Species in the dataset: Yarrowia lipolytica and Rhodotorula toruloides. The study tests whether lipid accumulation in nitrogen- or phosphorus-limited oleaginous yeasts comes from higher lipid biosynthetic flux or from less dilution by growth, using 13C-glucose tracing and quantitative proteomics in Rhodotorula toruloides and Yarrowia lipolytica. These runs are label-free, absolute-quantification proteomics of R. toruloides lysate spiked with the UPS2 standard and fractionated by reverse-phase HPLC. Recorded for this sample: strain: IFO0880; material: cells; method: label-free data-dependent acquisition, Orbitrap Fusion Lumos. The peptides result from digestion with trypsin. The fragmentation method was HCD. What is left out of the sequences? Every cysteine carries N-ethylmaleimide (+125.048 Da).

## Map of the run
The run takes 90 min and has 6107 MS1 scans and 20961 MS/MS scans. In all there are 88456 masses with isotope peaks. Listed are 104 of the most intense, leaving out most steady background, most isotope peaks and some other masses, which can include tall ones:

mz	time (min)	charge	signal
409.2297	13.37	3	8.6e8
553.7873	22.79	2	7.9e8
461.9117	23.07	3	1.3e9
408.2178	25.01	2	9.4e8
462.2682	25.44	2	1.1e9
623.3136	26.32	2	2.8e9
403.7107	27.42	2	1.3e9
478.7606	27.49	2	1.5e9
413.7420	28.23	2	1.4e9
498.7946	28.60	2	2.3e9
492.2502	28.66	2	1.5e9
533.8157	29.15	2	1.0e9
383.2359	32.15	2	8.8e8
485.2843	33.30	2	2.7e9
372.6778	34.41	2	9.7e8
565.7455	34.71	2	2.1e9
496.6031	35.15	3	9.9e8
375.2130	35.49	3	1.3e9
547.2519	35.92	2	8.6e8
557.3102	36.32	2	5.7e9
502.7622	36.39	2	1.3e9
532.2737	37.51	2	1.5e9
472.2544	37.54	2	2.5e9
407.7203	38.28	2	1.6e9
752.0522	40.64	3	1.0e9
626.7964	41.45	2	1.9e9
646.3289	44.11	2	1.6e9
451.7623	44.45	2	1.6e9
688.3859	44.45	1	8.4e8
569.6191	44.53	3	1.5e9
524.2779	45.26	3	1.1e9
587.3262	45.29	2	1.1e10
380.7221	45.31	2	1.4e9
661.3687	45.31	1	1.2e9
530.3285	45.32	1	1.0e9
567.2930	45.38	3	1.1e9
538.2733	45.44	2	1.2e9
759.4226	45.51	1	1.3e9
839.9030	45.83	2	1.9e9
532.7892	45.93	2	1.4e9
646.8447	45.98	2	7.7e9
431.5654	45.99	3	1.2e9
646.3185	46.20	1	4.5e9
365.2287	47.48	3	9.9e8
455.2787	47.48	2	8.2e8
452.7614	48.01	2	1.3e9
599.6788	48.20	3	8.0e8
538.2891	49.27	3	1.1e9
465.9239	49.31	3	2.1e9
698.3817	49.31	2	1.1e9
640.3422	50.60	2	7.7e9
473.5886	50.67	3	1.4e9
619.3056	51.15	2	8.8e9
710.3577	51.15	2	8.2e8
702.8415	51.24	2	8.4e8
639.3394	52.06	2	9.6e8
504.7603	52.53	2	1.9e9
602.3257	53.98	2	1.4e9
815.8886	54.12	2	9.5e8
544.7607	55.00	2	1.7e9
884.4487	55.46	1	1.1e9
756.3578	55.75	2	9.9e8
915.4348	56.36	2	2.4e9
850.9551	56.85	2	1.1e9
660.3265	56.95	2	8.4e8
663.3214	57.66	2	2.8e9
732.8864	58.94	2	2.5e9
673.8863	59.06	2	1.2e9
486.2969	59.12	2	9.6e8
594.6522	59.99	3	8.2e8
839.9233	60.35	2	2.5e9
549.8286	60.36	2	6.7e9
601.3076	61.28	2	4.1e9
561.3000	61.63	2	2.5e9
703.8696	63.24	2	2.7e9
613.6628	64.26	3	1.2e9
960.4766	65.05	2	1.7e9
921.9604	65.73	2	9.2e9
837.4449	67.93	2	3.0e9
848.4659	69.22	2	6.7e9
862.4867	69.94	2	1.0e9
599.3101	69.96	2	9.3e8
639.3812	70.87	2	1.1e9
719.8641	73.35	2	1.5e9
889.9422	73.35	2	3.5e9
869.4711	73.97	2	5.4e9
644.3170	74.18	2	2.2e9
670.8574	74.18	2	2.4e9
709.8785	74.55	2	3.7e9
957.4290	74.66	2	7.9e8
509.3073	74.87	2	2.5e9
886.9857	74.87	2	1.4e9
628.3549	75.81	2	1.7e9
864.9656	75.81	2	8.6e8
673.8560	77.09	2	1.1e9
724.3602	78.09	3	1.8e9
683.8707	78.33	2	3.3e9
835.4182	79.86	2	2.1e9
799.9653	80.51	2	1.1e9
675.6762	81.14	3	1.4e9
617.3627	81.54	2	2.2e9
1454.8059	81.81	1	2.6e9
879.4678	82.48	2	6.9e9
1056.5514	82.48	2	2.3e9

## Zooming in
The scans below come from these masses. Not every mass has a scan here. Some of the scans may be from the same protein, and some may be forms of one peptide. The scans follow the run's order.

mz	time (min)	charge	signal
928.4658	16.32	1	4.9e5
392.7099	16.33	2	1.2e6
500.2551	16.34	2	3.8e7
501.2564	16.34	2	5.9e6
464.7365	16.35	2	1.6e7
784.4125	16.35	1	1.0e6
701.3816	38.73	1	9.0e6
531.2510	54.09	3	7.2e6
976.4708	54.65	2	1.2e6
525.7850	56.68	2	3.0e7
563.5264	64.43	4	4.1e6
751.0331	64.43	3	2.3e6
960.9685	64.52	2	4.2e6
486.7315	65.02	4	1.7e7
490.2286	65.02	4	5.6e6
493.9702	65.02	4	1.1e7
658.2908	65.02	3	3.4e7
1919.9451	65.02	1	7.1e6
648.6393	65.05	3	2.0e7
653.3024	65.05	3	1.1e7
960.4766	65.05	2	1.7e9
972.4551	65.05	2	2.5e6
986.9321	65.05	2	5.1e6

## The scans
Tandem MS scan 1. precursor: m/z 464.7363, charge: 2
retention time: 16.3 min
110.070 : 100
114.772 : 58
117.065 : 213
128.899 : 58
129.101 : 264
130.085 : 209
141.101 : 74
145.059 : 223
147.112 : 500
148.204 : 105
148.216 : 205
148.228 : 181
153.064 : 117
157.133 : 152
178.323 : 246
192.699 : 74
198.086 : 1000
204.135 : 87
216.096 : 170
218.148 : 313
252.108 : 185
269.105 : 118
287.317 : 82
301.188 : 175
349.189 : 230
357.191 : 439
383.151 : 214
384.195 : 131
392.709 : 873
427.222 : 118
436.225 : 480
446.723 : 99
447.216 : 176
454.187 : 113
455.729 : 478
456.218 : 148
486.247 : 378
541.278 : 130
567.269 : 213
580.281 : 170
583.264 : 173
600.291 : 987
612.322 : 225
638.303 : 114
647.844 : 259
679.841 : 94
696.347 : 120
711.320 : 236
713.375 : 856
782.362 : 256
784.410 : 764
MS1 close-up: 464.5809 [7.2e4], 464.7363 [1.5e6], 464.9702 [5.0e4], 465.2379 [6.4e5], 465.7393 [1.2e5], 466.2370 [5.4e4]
Interpreted peaks:
147.112 → y1 +K
218.148 → y2 +A
349.189 → y3 +M
486.247 → y4 +H
600.291 → y5 +N
713.375 → y6 +L
357.191 → y6++
784.410 → y7 +A
392.709 → y7++
436.225 → y8++ +S
145.059 → b2 +GS
216.096 → b3 +A
580.281 → b6 +LNH
711.320 → b7 +M
782.362 → b8 +A
129.101 → y1-H2O
130.085 → y1-NH3
583.264 → y5-NH3
696.347 → y6-NH3
384.195 → y7-NH3++
427.222 → y8-H2O++
198.086 → b3-H2O
117.065 → a2
455.729 → precursor-H2O++
456.218 → precursor-NH3++
252.108 → internal-NH
269.105 → internal-HM
383.151 → internal-NHM
454.187 → internal-NHMA
110.070 → Imm-H
Possible peptides: {"GSALNHMAK": 0.99}

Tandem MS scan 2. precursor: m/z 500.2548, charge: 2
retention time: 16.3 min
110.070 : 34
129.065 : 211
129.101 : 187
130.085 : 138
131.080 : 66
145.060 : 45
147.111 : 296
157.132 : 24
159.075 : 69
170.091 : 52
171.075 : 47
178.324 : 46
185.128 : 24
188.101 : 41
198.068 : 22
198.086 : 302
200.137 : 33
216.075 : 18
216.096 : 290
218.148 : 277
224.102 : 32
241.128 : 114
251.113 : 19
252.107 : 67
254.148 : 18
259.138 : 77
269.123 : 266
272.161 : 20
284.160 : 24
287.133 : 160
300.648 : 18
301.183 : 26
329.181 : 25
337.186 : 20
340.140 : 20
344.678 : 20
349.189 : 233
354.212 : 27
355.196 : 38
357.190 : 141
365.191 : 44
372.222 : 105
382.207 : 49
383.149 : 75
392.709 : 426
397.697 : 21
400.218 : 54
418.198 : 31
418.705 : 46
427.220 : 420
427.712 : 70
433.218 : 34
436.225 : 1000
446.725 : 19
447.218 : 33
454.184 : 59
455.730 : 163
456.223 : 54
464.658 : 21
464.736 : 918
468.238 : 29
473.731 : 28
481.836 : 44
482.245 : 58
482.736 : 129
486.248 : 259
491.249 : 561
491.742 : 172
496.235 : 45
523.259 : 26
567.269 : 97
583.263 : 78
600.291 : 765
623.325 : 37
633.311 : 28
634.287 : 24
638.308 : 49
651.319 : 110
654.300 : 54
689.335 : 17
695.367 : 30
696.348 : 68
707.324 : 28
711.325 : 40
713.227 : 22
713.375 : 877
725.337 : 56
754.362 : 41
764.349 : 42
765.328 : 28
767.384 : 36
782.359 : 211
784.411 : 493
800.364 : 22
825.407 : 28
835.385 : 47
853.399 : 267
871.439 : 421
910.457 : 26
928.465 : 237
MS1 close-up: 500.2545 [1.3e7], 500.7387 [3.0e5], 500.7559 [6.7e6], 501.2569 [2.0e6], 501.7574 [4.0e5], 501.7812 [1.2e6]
Compared with scan 1, the neutral mass is about 71.04 Da heavier. The two peak together, so the shorter may have broken off the longer in the ion source. The peaks in common include that scan's y3, y4, y5, y6, y6++, y7, y7++ and y8++. Moved by the same mass: scan 1's b2 to 216.096 (b3 here), b3 to 287.133 (b4 here), b6 to 651.319 (b7 here), b7 to 782.359 (b8 here), b8 to 853.399 (b9 here).
Interpreted peaks:
147.111 → y1 +K
218.148 → y2 +A
349.189 → y3 +M
486.248 → y4 +H
600.291 → y5 +N
300.648 → y5++
713.375 → y6 +L
357.190 → y6++
784.411 → y7 +A
392.709 → y7++
871.439 → y8 +S
436.225 → y8++
928.465 → y9 +G
464.736 → y9++
129.065 → b2 +AG
216.096 → b3 +S
287.133 → b4 +A
400.218 → b5 +L
651.319 → b7 +NH
782.359 → b8 +M
853.399 → b9 +A
129.101 → y1-H2O
130.085 → y1-NH3
200.137 → y2-H2O
468.238 → y4-H2O
583.263 → y5-NH3
696.348 → y6-NH3
767.384 → y7-NH3
427.220 → y8-H2O++
427.712 → y8-NH3++
910.457 → y9-H2O
455.730 → y9-H2O++
456.223 → y9-NH3++
198.086 → b3-H2O
269.123 → b4-H2O
382.207 → b5-H2O
633.311 → b7-H2O
634.287 → b7-NH3
764.349 → b8-H2O
765.328 → b8-NH3
835.385 → b9-H2O
418.198 → b9-H2O++
188.101 → a3
259.138 → a4
372.222 → a5
623.325 → a7
754.362 → a8
825.407 → a9
491.249 → precursor-H2O++
491.742 → precursor-NH3++
131.080 → internal-SA-CO
145.060 → internal-GS
157.132 → internal-AL-CO
159.075 → internal-SA
185.128 → internal-AL
252.107 → internal-NH
254.148 → internal-SAL-H2O
272.161 → internal-SAL
329.181 → internal-GSAL
340.140 → internal-HMA
365.191 → internal-LNH
383.149 → internal-NHM
454.184 → internal-NHMA
496.235 → internal-LNHM
110.070 → Imm-H
Possible peptides: {"AGSALNHMAK": 0.99}

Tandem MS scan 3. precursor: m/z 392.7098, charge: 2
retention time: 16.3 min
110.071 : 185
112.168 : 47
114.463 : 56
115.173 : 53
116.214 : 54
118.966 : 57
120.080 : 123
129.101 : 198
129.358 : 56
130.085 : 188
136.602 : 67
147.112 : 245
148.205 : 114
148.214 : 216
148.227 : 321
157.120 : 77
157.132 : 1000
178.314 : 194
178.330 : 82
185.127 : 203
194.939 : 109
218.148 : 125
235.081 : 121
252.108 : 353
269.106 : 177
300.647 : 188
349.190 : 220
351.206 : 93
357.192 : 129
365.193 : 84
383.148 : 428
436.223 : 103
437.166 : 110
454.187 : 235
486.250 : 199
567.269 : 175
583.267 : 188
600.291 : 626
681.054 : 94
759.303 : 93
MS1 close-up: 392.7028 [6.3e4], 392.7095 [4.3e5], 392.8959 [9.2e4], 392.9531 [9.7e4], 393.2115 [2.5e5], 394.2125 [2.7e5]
Compared with scan 1, this peptide measures about 144.05 Da lighter. The two peak together, so the shorter may have broken off the longer in the ion source. Recurring here: scan 1's y1, y2, y3, y4, y5 and y6++. Moved by the same mass: that scan's b6 to 436.223 (b4 here), b7 to 567.269 (b5 here).
Interpreted peaks:
147.112 → y1 +K
218.148 → y2 +A
349.190 → y3 +M
486.250 → y4 +H
600.291 → y5 +N
300.647 → y5++
357.192 → y6++ +L
185.127 → b2 +AL
436.223 → b4 +NH
567.269 → b5 +M
129.101 → y1-H2O
130.085 → y1-NH3
583.267 → y5-NH3
157.132 → a2
252.108 → internal-NH
269.106 → internal-HM
365.193 → internal-LNH
383.148 → internal-NHM
454.187 → internal-NHMA
110.071 → Imm-H
Possible peptides: {"ALNHMAK": 0.99}

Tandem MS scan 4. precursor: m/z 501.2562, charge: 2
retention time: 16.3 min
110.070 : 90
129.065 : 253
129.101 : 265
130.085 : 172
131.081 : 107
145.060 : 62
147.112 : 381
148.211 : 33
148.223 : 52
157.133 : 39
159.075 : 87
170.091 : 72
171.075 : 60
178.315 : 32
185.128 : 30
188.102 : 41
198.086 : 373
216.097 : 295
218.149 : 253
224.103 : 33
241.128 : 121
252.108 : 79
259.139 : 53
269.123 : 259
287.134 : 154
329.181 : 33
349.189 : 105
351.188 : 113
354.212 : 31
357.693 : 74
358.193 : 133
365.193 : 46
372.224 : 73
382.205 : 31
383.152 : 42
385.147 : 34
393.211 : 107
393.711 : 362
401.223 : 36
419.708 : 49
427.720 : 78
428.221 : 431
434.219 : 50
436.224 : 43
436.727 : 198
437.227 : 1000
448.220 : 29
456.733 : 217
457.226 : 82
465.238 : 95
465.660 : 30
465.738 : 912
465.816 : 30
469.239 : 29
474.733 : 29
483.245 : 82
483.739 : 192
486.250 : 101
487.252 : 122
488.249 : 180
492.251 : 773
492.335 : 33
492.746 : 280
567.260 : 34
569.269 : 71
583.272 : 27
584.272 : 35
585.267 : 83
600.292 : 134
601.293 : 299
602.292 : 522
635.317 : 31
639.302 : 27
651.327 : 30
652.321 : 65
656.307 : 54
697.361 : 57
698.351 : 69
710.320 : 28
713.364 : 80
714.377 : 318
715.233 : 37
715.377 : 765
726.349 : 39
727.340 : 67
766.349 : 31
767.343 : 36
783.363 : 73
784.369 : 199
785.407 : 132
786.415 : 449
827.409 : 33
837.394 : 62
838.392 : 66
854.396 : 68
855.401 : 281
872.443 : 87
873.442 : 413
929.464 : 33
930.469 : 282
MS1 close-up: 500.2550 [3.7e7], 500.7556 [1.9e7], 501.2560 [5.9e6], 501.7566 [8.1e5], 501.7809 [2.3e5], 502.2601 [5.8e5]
Interpreted peaks:
147.112 → y1 +K
218.149 → y2 +A
349.189 → y3 +M
486.250 → y4 +H
600.292 → y5 +N
436.224 → y8++ +SAL
129.065 → b2 +AG
216.097 → b3 +S
287.134 → b4 +A
129.101 → y1-H2O
130.085 → y1-NH3
198.086 → b3-H2O
269.123 → b4-H2O
382.205 → b5-H2O
188.102 → a3
259.139 → a4
110.070 → Imm-H
436.727 → y8++ isotope
437.227 → y8++ 2nd isotope
601.293 → y5 isotope
602.292 → y5 2nd isotope
Possible peptides: {"AGSALNHMAK via the M+2 peak": 0.99}

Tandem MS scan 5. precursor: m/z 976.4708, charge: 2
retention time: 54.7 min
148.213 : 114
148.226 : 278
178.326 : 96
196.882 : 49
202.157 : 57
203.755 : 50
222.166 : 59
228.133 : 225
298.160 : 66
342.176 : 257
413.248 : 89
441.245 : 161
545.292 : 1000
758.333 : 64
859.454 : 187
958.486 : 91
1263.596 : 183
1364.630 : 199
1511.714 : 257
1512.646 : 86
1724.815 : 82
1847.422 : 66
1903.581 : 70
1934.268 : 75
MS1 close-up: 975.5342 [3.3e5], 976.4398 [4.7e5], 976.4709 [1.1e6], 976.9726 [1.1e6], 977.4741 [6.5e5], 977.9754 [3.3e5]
Interpreted peaks:
545.292 → y5
859.454 → y8 +NTV
1263.596 → y11 +GEW(diox)
1364.630 → y12 +T
1511.714 → y13 +F
1724.815 → y15 +NV
228.133 → b2 +VQ
342.176 → b3 +N
441.245 → b4 +V
413.248 → a4
Possible peptides: {"VQNVFTGEW(diox)NTVPETAK": 0.40}

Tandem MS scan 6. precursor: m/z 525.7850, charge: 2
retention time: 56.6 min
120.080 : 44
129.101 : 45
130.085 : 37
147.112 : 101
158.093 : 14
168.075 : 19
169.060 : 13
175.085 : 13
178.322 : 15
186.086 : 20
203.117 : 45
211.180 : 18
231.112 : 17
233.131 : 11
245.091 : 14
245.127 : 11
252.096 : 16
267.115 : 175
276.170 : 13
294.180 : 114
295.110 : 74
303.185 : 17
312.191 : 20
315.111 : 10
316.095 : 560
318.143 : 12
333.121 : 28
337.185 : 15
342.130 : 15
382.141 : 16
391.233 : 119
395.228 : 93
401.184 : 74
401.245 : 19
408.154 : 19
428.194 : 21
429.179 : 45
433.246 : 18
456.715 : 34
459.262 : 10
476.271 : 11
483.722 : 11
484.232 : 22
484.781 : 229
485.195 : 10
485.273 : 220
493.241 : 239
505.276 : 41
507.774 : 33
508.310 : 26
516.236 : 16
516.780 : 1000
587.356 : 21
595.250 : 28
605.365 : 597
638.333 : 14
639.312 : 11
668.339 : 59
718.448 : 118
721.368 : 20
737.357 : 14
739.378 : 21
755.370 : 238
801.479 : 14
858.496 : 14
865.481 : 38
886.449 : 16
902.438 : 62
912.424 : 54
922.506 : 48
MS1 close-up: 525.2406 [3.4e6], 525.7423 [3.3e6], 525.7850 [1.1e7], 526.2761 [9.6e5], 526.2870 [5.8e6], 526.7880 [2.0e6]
Interpreted peaks:
147.112 → y1 +K
294.180 → y2 +F
395.228 → y3 +T
508.310 → y4 +L
605.365 → y5 +P
303.185 → y5++
718.448 → y6 +L
865.481 → y7 +M(ox)
433.246 → y7++
922.506 → y8 +G
186.086 → b2 +QG
333.121 → b3 +M(ox)
129.101 → y1-H2O
130.085 → y1-NH3
276.170 → y2-H2O
587.356 → y5-H2O
801.479 → y7-CH4SO
401.245 → y7-CH4SO++
168.075 → b2-H2O
169.060 → b2-NH3
315.111 → b3-H2O
316.095 → b3-NH3
428.194 → b4-H2O
429.179 → b4-NH3
638.333 → b6-H2O
639.312 → b6-NH3
739.378 → b7-H2O
886.449 → b8-H2O
158.093 → a2
516.780 → precursor-H2O++
312.191 → internal-PLT
120.080 → Imm-F
Possible peptides: {"QGM(ox)LPLTFK": 0.99}
Probably co-isolated: M(ox)FSYNPFK, 2+, precursor 525.24. Ions: b2 295.110, b3 382.141, y3 391.233, y4 505.276, y5 668.339, y6 755.370, y7 902.438

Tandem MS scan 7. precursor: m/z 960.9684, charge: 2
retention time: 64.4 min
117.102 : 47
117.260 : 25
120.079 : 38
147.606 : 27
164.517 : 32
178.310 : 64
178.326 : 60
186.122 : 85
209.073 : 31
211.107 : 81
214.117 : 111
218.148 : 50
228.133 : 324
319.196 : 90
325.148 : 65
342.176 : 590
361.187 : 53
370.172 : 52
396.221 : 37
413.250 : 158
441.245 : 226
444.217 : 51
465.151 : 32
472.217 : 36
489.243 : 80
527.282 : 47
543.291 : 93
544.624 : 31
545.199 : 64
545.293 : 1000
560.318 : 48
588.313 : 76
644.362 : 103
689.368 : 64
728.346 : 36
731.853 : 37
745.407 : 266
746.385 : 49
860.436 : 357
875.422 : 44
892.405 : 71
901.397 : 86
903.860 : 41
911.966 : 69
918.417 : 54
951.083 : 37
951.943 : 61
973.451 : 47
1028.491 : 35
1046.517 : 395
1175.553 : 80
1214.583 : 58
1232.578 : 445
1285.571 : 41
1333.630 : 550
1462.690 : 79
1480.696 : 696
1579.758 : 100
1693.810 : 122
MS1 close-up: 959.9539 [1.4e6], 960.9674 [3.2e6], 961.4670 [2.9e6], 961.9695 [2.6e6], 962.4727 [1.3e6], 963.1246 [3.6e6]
Interpreted peaks:
218.148 → y2 +AK
319.196 → y3 +T
545.293 → y5 +PE
644.362 → y6 +V
745.407 → y7 +T
860.436 → y8 +N(deam)
1046.517 → y9 +W
1175.553 → y10 +E
1232.578 → y11 +G
1333.630 → y12 +T
1480.696 → y13 +F
1579.758 → y14 +V
1693.810 → y15 +N
228.133 → b2 +VQ
342.176 → b3 +N
441.245 → b4 +V
588.313 → b5 +F
689.368 → b6 +T
746.385 → b7 +G
875.422 → b8 +E
527.282 → y5-H2O
1028.491 → y9-H2O
1214.583 → y11-H2O
1462.690 → y13-H2O
731.853 → y13-H2O++
211.107 → b2-NH3
325.148 → b3-NH3
413.250 → a4
560.318 → a5
186.122 → internal-NV-CO
214.117 → internal-NV
361.187 → internal-NVF
489.243 → internal-QNVF
120.079 → Imm-F
Possible peptides: {"VQNVFTGEWN(deam)TVPETAK": 0.99}

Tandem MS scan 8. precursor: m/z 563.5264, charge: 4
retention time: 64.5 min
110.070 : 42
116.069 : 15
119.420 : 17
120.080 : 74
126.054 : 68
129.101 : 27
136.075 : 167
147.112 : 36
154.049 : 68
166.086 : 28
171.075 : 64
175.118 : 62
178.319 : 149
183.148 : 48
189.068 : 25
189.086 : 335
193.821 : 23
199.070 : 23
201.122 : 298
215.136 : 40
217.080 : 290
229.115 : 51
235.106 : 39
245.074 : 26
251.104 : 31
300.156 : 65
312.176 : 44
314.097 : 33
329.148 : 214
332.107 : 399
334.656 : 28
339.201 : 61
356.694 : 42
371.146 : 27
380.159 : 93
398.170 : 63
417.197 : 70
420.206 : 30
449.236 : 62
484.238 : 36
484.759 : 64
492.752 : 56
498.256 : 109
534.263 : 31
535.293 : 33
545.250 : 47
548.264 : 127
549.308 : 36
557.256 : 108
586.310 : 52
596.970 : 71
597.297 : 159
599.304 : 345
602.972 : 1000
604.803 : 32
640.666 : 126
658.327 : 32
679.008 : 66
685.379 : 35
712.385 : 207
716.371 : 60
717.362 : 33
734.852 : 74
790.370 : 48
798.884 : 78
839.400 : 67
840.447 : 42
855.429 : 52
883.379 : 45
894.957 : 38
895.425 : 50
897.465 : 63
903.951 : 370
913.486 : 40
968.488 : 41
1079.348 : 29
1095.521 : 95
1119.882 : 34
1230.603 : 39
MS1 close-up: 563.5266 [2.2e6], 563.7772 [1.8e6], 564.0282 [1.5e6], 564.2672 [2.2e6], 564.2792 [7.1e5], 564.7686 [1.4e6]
Interpreted peaks:
175.118 → y1 +R
312.176 → y2 +H
498.256 → y3 +W
599.304 → y4 +T
300.156 → y4++
712.385 → y5 +I
356.694 → y5++
840.447 → y6 +Q
897.465 → y7 +G
449.236 → y7++
484.759 → y8++ +A
1230.603 → y10 +FN(deam)
734.852 → y12++ +HT
798.884 → y13++ +Q
855.429 → y14++ +L
903.951 → y15++ +P
602.972 → y15+++
640.666 → y16+++ +I
679.008 → y17+++ +D
217.080 → b2 +SE
332.107 → b3 +D
790.370 → y13-NH3++
894.957 → y15-H2O++
199.070 → b2-H2O
314.097 → b3-H2O
189.086 → a2
201.122 → internal-DI-CO
215.136 → internal-IT
229.115 → internal-DI
245.074 → internal-ED
339.201 → internal-PLQ
110.070 → Imm-H
120.080 → Imm-F
Possible peptides: {"SEDIPLQHTFN(deam)AGQITWHR": 0.95}

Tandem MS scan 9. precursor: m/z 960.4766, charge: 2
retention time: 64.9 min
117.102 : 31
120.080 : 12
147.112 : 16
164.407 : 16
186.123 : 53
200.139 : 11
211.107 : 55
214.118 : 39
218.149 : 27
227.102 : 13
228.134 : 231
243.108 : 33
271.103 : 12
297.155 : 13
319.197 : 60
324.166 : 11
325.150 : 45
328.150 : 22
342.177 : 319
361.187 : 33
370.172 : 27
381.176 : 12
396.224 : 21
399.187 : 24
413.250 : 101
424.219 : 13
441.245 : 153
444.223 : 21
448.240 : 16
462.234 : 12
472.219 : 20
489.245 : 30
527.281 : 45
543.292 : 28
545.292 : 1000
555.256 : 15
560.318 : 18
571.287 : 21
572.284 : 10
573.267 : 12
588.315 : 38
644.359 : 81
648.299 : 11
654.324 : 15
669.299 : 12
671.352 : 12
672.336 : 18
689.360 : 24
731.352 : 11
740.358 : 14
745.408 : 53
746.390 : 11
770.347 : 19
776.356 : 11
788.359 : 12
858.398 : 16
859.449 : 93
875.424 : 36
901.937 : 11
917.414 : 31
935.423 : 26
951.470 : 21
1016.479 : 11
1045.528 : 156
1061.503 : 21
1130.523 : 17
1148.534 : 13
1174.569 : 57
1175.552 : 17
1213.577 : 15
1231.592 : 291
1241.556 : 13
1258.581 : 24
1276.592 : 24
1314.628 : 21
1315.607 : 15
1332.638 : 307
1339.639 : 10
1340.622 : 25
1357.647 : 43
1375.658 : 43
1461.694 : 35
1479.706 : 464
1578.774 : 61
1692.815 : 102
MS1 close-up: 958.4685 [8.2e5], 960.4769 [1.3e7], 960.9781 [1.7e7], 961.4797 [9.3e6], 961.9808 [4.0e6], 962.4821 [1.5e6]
Relative to scan 7, the neutral mass is about 0.98 Da lighter. Shared peaks include scan 7's b5, b6, b8, y2, y3, y5, y6 and y7. Moved by the same mass: scan 7's y8 to 859.449, y9 to 1045.528, y10 to 1174.569, y11 to 1231.592, y12 to 1332.638.
Interpreted peaks:
147.112 → y1 +K
218.149 → y2 +A
319.197 → y3 +T
448.240 → y4 +E
545.292 → y5 +P
644.359 → y6 +V
745.408 → y7 +T
859.449 → y8 +N
1045.528 → y9 +W
1174.569 → y10 +E
1231.592 → y11 +G
1332.638 → y12 +T
1479.706 → y13 +F
740.358 → y13++
1578.774 → y14 +V
1692.815 → y15 +N
228.134 → b2 +VQ
342.177 → b3 +N
441.245 → b4 +V
588.315 → b5 +F
689.360 → b6 +T
875.424 → b8 +GE
1061.503 → b9 +W
1175.552 → b10 +N
1276.592 → b11 +T
1375.658 → b12 +V
527.281 → y5-H2O
1213.577 → y11-H2O
1314.628 → y12-H2O
1315.607 → y12-NH3
1461.694 → y13-H2O
731.352 → y13-H2O++
901.937 → y16-H2O++
211.107 → b2-NH3
324.166 → b3-H2O
325.150 → b3-NH3
424.219 → b4-NH3
571.287 → b5-NH3
671.352 → b6-H2O
672.336 → b6-NH3
858.398 → b8-NH3
1258.581 → b11-H2O
1357.647 → b12-H2O
200.139 → a2
413.250 → a4
560.318 → a5
951.470 → precursor-H2O++
186.123 → internal-NV-CO
214.118 → internal-NV
227.102 → internal-PE
243.108 → internal-QN
328.150 → internal-PET
361.187 → internal-NVF
399.187 → internal-PETA
462.234 → internal-NVFT
489.245 → internal-QNVF
120.080 → Imm-F
Possible peptides: {"VQNVFTGEWNTVPETAK": 0.99}

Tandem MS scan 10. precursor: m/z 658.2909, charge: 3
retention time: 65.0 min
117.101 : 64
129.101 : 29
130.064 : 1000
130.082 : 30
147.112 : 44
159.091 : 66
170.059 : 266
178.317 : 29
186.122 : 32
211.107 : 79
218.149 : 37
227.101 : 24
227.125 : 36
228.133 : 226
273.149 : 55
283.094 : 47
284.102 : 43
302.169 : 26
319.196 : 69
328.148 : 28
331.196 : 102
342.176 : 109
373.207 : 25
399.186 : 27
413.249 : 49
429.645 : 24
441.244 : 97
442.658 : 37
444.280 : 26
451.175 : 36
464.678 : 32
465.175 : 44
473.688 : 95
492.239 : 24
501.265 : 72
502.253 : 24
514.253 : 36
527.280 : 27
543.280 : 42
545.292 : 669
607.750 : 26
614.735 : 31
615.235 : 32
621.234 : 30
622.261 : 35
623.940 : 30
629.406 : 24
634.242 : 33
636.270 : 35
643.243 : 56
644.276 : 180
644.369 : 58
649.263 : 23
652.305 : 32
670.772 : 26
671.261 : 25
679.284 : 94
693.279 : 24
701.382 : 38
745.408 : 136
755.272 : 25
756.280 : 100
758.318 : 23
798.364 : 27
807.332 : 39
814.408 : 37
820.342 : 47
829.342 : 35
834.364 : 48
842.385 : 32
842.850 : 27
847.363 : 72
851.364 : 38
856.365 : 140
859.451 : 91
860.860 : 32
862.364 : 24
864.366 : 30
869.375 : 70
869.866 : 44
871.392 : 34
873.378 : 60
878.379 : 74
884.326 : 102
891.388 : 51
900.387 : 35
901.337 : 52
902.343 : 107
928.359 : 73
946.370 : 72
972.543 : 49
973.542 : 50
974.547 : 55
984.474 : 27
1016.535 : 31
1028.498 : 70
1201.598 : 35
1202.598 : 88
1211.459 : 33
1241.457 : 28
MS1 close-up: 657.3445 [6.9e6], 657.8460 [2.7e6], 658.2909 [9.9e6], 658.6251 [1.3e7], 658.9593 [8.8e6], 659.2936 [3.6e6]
Against scan 9, this peptide measures about 52.91 Da heavier. Recurring here: that scan's b3, b4, y1, y2, y3, y5, y7 and y8.
Interpreted peaks:
147.112 → y1 +K
218.149 → y2 +A
319.196 → y3 +T
545.292 → y5 +PE
273.149 → y5++
745.408 → y7 +TV
373.207 → y7++
859.451 → y8 +N
693.279 → y12++
873.378 → y15++ +NVF
228.133 → b2 +VQ
342.176 → b3 +N
441.244 → b4 +V
129.101 → y1-H2O
302.169 → y3-NH3
527.280 → y5-H2O
1028.498 → y9-NH3
634.242 → y11-NH3++
807.332 → y14-H2O++
864.366 → y15-H2O++
211.107 → b2-NH3
413.249 → a4
328.148 → internal-PET
399.186 → internal-PETA
159.091 → Imm-W
Possible peptides: {"VQNVFTGEWNTVPETAK with an iron(III) ion in place of three protons (+52.911 Da) (unlocalised)": 0.90}

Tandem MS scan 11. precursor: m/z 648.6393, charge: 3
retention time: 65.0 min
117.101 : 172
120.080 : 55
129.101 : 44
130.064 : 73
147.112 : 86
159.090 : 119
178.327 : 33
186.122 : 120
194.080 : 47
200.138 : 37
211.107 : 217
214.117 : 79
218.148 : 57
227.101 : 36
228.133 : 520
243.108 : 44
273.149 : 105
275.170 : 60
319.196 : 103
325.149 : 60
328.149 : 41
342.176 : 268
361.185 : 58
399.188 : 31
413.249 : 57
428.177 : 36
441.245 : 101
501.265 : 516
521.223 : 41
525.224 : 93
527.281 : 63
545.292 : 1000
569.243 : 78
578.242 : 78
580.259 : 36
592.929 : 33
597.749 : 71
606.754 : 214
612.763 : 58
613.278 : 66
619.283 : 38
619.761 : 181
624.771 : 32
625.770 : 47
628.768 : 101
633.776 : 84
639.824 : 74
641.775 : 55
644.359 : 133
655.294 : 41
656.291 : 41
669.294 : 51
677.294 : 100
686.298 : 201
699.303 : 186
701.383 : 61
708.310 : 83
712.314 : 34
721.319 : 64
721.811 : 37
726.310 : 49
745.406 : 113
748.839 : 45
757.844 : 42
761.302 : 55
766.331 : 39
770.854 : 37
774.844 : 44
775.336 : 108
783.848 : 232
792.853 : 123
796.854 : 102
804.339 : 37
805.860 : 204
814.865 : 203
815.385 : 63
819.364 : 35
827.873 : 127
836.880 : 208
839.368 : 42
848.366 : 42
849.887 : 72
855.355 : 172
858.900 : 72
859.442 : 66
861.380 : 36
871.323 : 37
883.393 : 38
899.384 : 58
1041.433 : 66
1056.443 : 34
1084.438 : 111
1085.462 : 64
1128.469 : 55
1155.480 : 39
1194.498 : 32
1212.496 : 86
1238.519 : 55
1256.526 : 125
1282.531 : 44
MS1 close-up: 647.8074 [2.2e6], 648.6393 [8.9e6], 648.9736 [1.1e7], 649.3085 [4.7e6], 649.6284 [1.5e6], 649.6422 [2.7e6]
Relative to scan 9, the neutral mass is about 23.96 Da heavier. The peaks in common include scan 9's b4, y1, y2, y3, y5, y6, y7 and y8. Moved by the same mass: that scan's b8 to 899.384, b9 to 1085.462.
Interpreted peaks:
147.112 → y1 +K
218.148 → y2 +A
319.196 → y3 +T
545.292 → y5 +PE
273.149 → y5++
644.359 → y6 +V
745.406 → y7 +T
859.442 → y8 +N
858.900 → y15++
228.133 → b2 +VQ
342.176 → b3 +N
441.245 → b4 +V
899.384 → b8
1085.462 → b9 +W
129.101 → y1-H2O
527.281 → y5-H2O
1238.519 → y11-NH3
619.761 → y11-NH3++
849.887 → y15-H2O++
211.107 → b2-NH3
325.149 → b3-NH3
1282.531 → b11-H2O
200.138 → a2
413.249 → a4
328.149 → internal-PET
361.185 → internal-NVF
399.188 → internal-PETA
120.080 → Imm-F
159.090 → Imm-W
Possible peptides: {"VQNVFTGEWNTVPETAK and an aluminium ion in place of three protons (+23.958 Da), position not fixed by the fragments": 0.90}

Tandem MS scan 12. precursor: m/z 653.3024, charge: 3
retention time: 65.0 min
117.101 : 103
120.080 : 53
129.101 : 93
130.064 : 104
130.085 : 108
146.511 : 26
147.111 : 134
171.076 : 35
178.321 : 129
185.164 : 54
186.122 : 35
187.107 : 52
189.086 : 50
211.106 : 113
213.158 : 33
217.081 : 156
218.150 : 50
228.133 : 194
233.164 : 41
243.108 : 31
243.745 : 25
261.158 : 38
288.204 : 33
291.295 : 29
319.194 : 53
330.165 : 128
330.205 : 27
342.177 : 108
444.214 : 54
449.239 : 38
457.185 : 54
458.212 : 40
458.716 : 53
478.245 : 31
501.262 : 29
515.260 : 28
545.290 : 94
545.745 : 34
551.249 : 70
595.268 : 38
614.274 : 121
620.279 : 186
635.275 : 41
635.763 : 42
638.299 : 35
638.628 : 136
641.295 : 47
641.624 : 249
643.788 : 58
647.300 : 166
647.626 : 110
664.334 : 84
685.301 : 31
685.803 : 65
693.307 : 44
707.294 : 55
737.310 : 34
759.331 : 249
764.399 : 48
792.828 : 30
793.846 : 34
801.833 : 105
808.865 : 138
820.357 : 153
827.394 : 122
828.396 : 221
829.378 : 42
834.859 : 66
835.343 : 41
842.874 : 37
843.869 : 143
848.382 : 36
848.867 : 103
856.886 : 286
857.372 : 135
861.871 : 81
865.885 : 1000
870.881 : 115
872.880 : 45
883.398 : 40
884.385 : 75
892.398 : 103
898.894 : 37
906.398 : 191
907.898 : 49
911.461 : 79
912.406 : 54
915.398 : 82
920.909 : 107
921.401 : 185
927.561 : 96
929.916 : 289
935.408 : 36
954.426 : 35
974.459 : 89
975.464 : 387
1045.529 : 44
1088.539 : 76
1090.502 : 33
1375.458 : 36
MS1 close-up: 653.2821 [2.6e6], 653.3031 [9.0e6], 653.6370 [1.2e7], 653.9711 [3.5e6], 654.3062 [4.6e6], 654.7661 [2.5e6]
Against scan 9, the neutral mass is about 37.95 Da heavier. Shared peaks include scan 9's b2, b3, y1, y2, y3, y5 and y9. Shifted by that mass, divided by the ion's charge: scan 9's y13++ to 759.331.
Interpreted peaks:
147.111 → y1 +K
218.150 → y2 +A
319.194 → y3 +T
545.290 → y5 +PE
1045.529 → y9
635.275 → y11++ +GE(ca)
685.803 → y12++ +T
759.331 → y13++ +F
808.865 → y14++ +V
865.885 → y15++ +N
929.916 → y16++ +Q
620.279 → y16+++
228.133 → b2 +VQ
342.177 → b3 +N
129.101 → y1-H2O
130.085 → y1-NH3
856.886 → y15-H2O++
857.372 → y15-NH3++
920.909 → y16-H2O++
921.401 → y16-NH3++
211.106 → b2-NH3
647.300 → precursor-H2O+++
647.626 → precursor-NH3+++
120.080 → Imm-F
Possible peptides: {"VQNVFTGEWNTVPETAK and a calcium ion in place of two protons (+37.947 Da), position not fixed by the fragments": 0.90}

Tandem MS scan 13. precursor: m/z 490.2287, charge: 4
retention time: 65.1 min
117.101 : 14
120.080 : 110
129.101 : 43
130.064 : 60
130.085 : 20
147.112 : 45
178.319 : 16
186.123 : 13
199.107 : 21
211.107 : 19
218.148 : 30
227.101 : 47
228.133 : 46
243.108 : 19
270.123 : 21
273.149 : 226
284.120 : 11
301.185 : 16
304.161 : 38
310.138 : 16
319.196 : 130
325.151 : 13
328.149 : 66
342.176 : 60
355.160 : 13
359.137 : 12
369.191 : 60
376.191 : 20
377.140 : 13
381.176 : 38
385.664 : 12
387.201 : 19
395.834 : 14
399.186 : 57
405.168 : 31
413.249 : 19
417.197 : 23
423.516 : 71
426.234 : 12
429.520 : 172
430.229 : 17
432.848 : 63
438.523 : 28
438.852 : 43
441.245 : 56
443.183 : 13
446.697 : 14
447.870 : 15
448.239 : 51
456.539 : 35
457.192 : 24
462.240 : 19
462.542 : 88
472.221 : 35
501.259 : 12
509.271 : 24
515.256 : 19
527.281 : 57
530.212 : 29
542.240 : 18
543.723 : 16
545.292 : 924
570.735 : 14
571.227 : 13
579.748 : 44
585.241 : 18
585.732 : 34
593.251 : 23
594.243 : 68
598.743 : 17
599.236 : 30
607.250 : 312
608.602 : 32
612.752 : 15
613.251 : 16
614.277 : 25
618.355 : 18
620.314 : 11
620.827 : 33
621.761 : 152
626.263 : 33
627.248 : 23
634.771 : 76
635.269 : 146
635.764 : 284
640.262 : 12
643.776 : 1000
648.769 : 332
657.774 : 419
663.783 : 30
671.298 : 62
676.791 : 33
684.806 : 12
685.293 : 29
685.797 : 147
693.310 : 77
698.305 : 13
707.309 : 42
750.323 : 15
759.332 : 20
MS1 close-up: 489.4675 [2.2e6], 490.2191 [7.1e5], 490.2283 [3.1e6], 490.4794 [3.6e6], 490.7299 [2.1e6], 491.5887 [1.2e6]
The same neutral mass as scan 12, in a different charge state and at about the same time. The peaks in common include scan 12's b3, y1, y2, y3, y5, y11++, y12++ and y13++.
Interpreted peaks:
147.112 → y1 +K
218.148 → y2 +A
319.196 → y3 +T
448.239 → y4 +E
545.292 → y5 +P
273.149 → y5++
430.229 → y8++ +NTV
635.269 → y11++ +GE(ca)W
685.797 → y12++ +T
759.332 → y13++ +F
228.133 → b2 +VQ
342.176 → b3 +N
441.245 → b4 +V
129.101 → y1-H2O
130.085 → y1-NH3
301.185 → y3-H2O
527.281 → y5-H2O
626.263 → y11-H2O++
676.791 → y12-H2O++
750.323 → y13-H2O++
211.107 → b2-NH3
325.151 → b3-NH3
413.249 → a4
310.138 → internal-PET-H2O
328.149 → internal-PET
399.186 → internal-PETA
120.080 → Imm-F
Possible peptides: {"VQNVFTGEWNTVPETAK and a calcium ion in place of two protons (+37.947 Da), position not fixed by the fragments": 0.90}

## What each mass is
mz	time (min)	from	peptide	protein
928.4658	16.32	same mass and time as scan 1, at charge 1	GSALNHMAK	Aconitate hydratase, mitochondrial (A0A061AM03)
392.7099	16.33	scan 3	ALNHMAK	Aconitate hydratase, mitochondrial (A0A061AM03)
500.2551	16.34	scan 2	AGSALNHMAK	Aconitate hydratase, mitochondrial (A0A061AM03)
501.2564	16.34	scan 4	AGSALNHMAK via the M+2 peak	Aconitate hydratase, mitochondrial (A0A061AM03)
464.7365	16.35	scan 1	GSALNHMAK	Aconitate hydratase, mitochondrial (A0A061AM03)
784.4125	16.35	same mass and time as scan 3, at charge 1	ALNHMAK	Aconitate hydratase, mitochondrial (A0A061AM03)
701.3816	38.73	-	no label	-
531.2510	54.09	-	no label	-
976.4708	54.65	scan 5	VQNVFTGEW(diox)NTVPETAK (only a guess)	Aconitate hydratase, mitochondrial (A0A061AM03), if the peptide is right
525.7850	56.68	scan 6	QGM(ox)LPLTFK	Aconitate hydratase, mitochondrial (A0A061AM03)
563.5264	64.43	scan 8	SEDIPLQHTFN(deam)AGQITWHR	Aconitate hydratase, mitochondrial (A0A061AM03)
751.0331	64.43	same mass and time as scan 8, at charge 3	SEDIPLQHTFN(deam)AGQITWHR	Aconitate hydratase, mitochondrial (A0A061AM03)
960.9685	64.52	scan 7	VQNVFTGEWN(deam)TVPETAK	Aconitate hydratase, mitochondrial (A0A061AM03)
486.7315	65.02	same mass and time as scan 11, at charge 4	VQNVFTGEWNTVPETAK + an aluminium ion in place of three protons (+23.958 Da) (site open)	Aconitate hydratase, mitochondrial (A0A061AM03)
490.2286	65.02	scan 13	VQNVFTGEWNTVPETAK + a calcium ion in place of two protons (+37.947 Da) (site open)	Aconitate hydratase, mitochondrial (A0A061AM03)
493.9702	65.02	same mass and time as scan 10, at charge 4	VQNVFTGEWNTVPETAK and an iron(III) ion in place of three protons (+52.911 Da), position not fixed by the fragments	Aconitate hydratase, mitochondrial (A0A061AM03)
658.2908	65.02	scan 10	VQNVFTGEWNTVPETAK + an iron(III) ion in place of three protons (+52.911 Da) (site open)	Aconitate hydratase, mitochondrial (A0A061AM03)
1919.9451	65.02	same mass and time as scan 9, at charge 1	VQNVFTGEWNTVPETAK	Aconitate hydratase, mitochondrial (A0A061AM03)
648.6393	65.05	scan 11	VQNVFTGEWNTVPETAK with an aluminium ion in place of three protons (+23.958 Da); the site is not settled	Aconitate hydratase, mitochondrial (A0A061AM03)
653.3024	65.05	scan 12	VQNVFTGEWNTVPETAK plus a calcium ion in place of two protons (+37.947 Da), site not determined	Aconitate hydratase, mitochondrial (A0A061AM03)
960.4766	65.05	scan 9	VQNVFTGEWNTVPETAK	Aconitate hydratase, mitochondrial (A0A061AM03)
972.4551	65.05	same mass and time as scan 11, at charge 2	VQNVFTGEWNTVPETAK and an aluminium ion in place of three protons (+23.958 Da), position not fixed by the fragments	Aconitate hydratase, mitochondrial (A0A061AM03)
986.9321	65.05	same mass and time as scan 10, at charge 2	VQNVFTGEWNTVPETAK with an iron(III) ion in place of three protons (+52.911 Da) (unlocalised)	Aconitate hydratase, mitochondrial (A0A061AM03)

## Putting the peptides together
- Scans 1, 2, 3, 4, 6, 7, 8, 9, 10, 11, 12 and 13: 6 peptides of Aconitate hydratase, mitochondrial (RHTO0S_03e11430g, A0A061AM03). These scans cover residues 634-650, 705-713 and 752-780 of its 783 residues. Scan 5 may belong here too.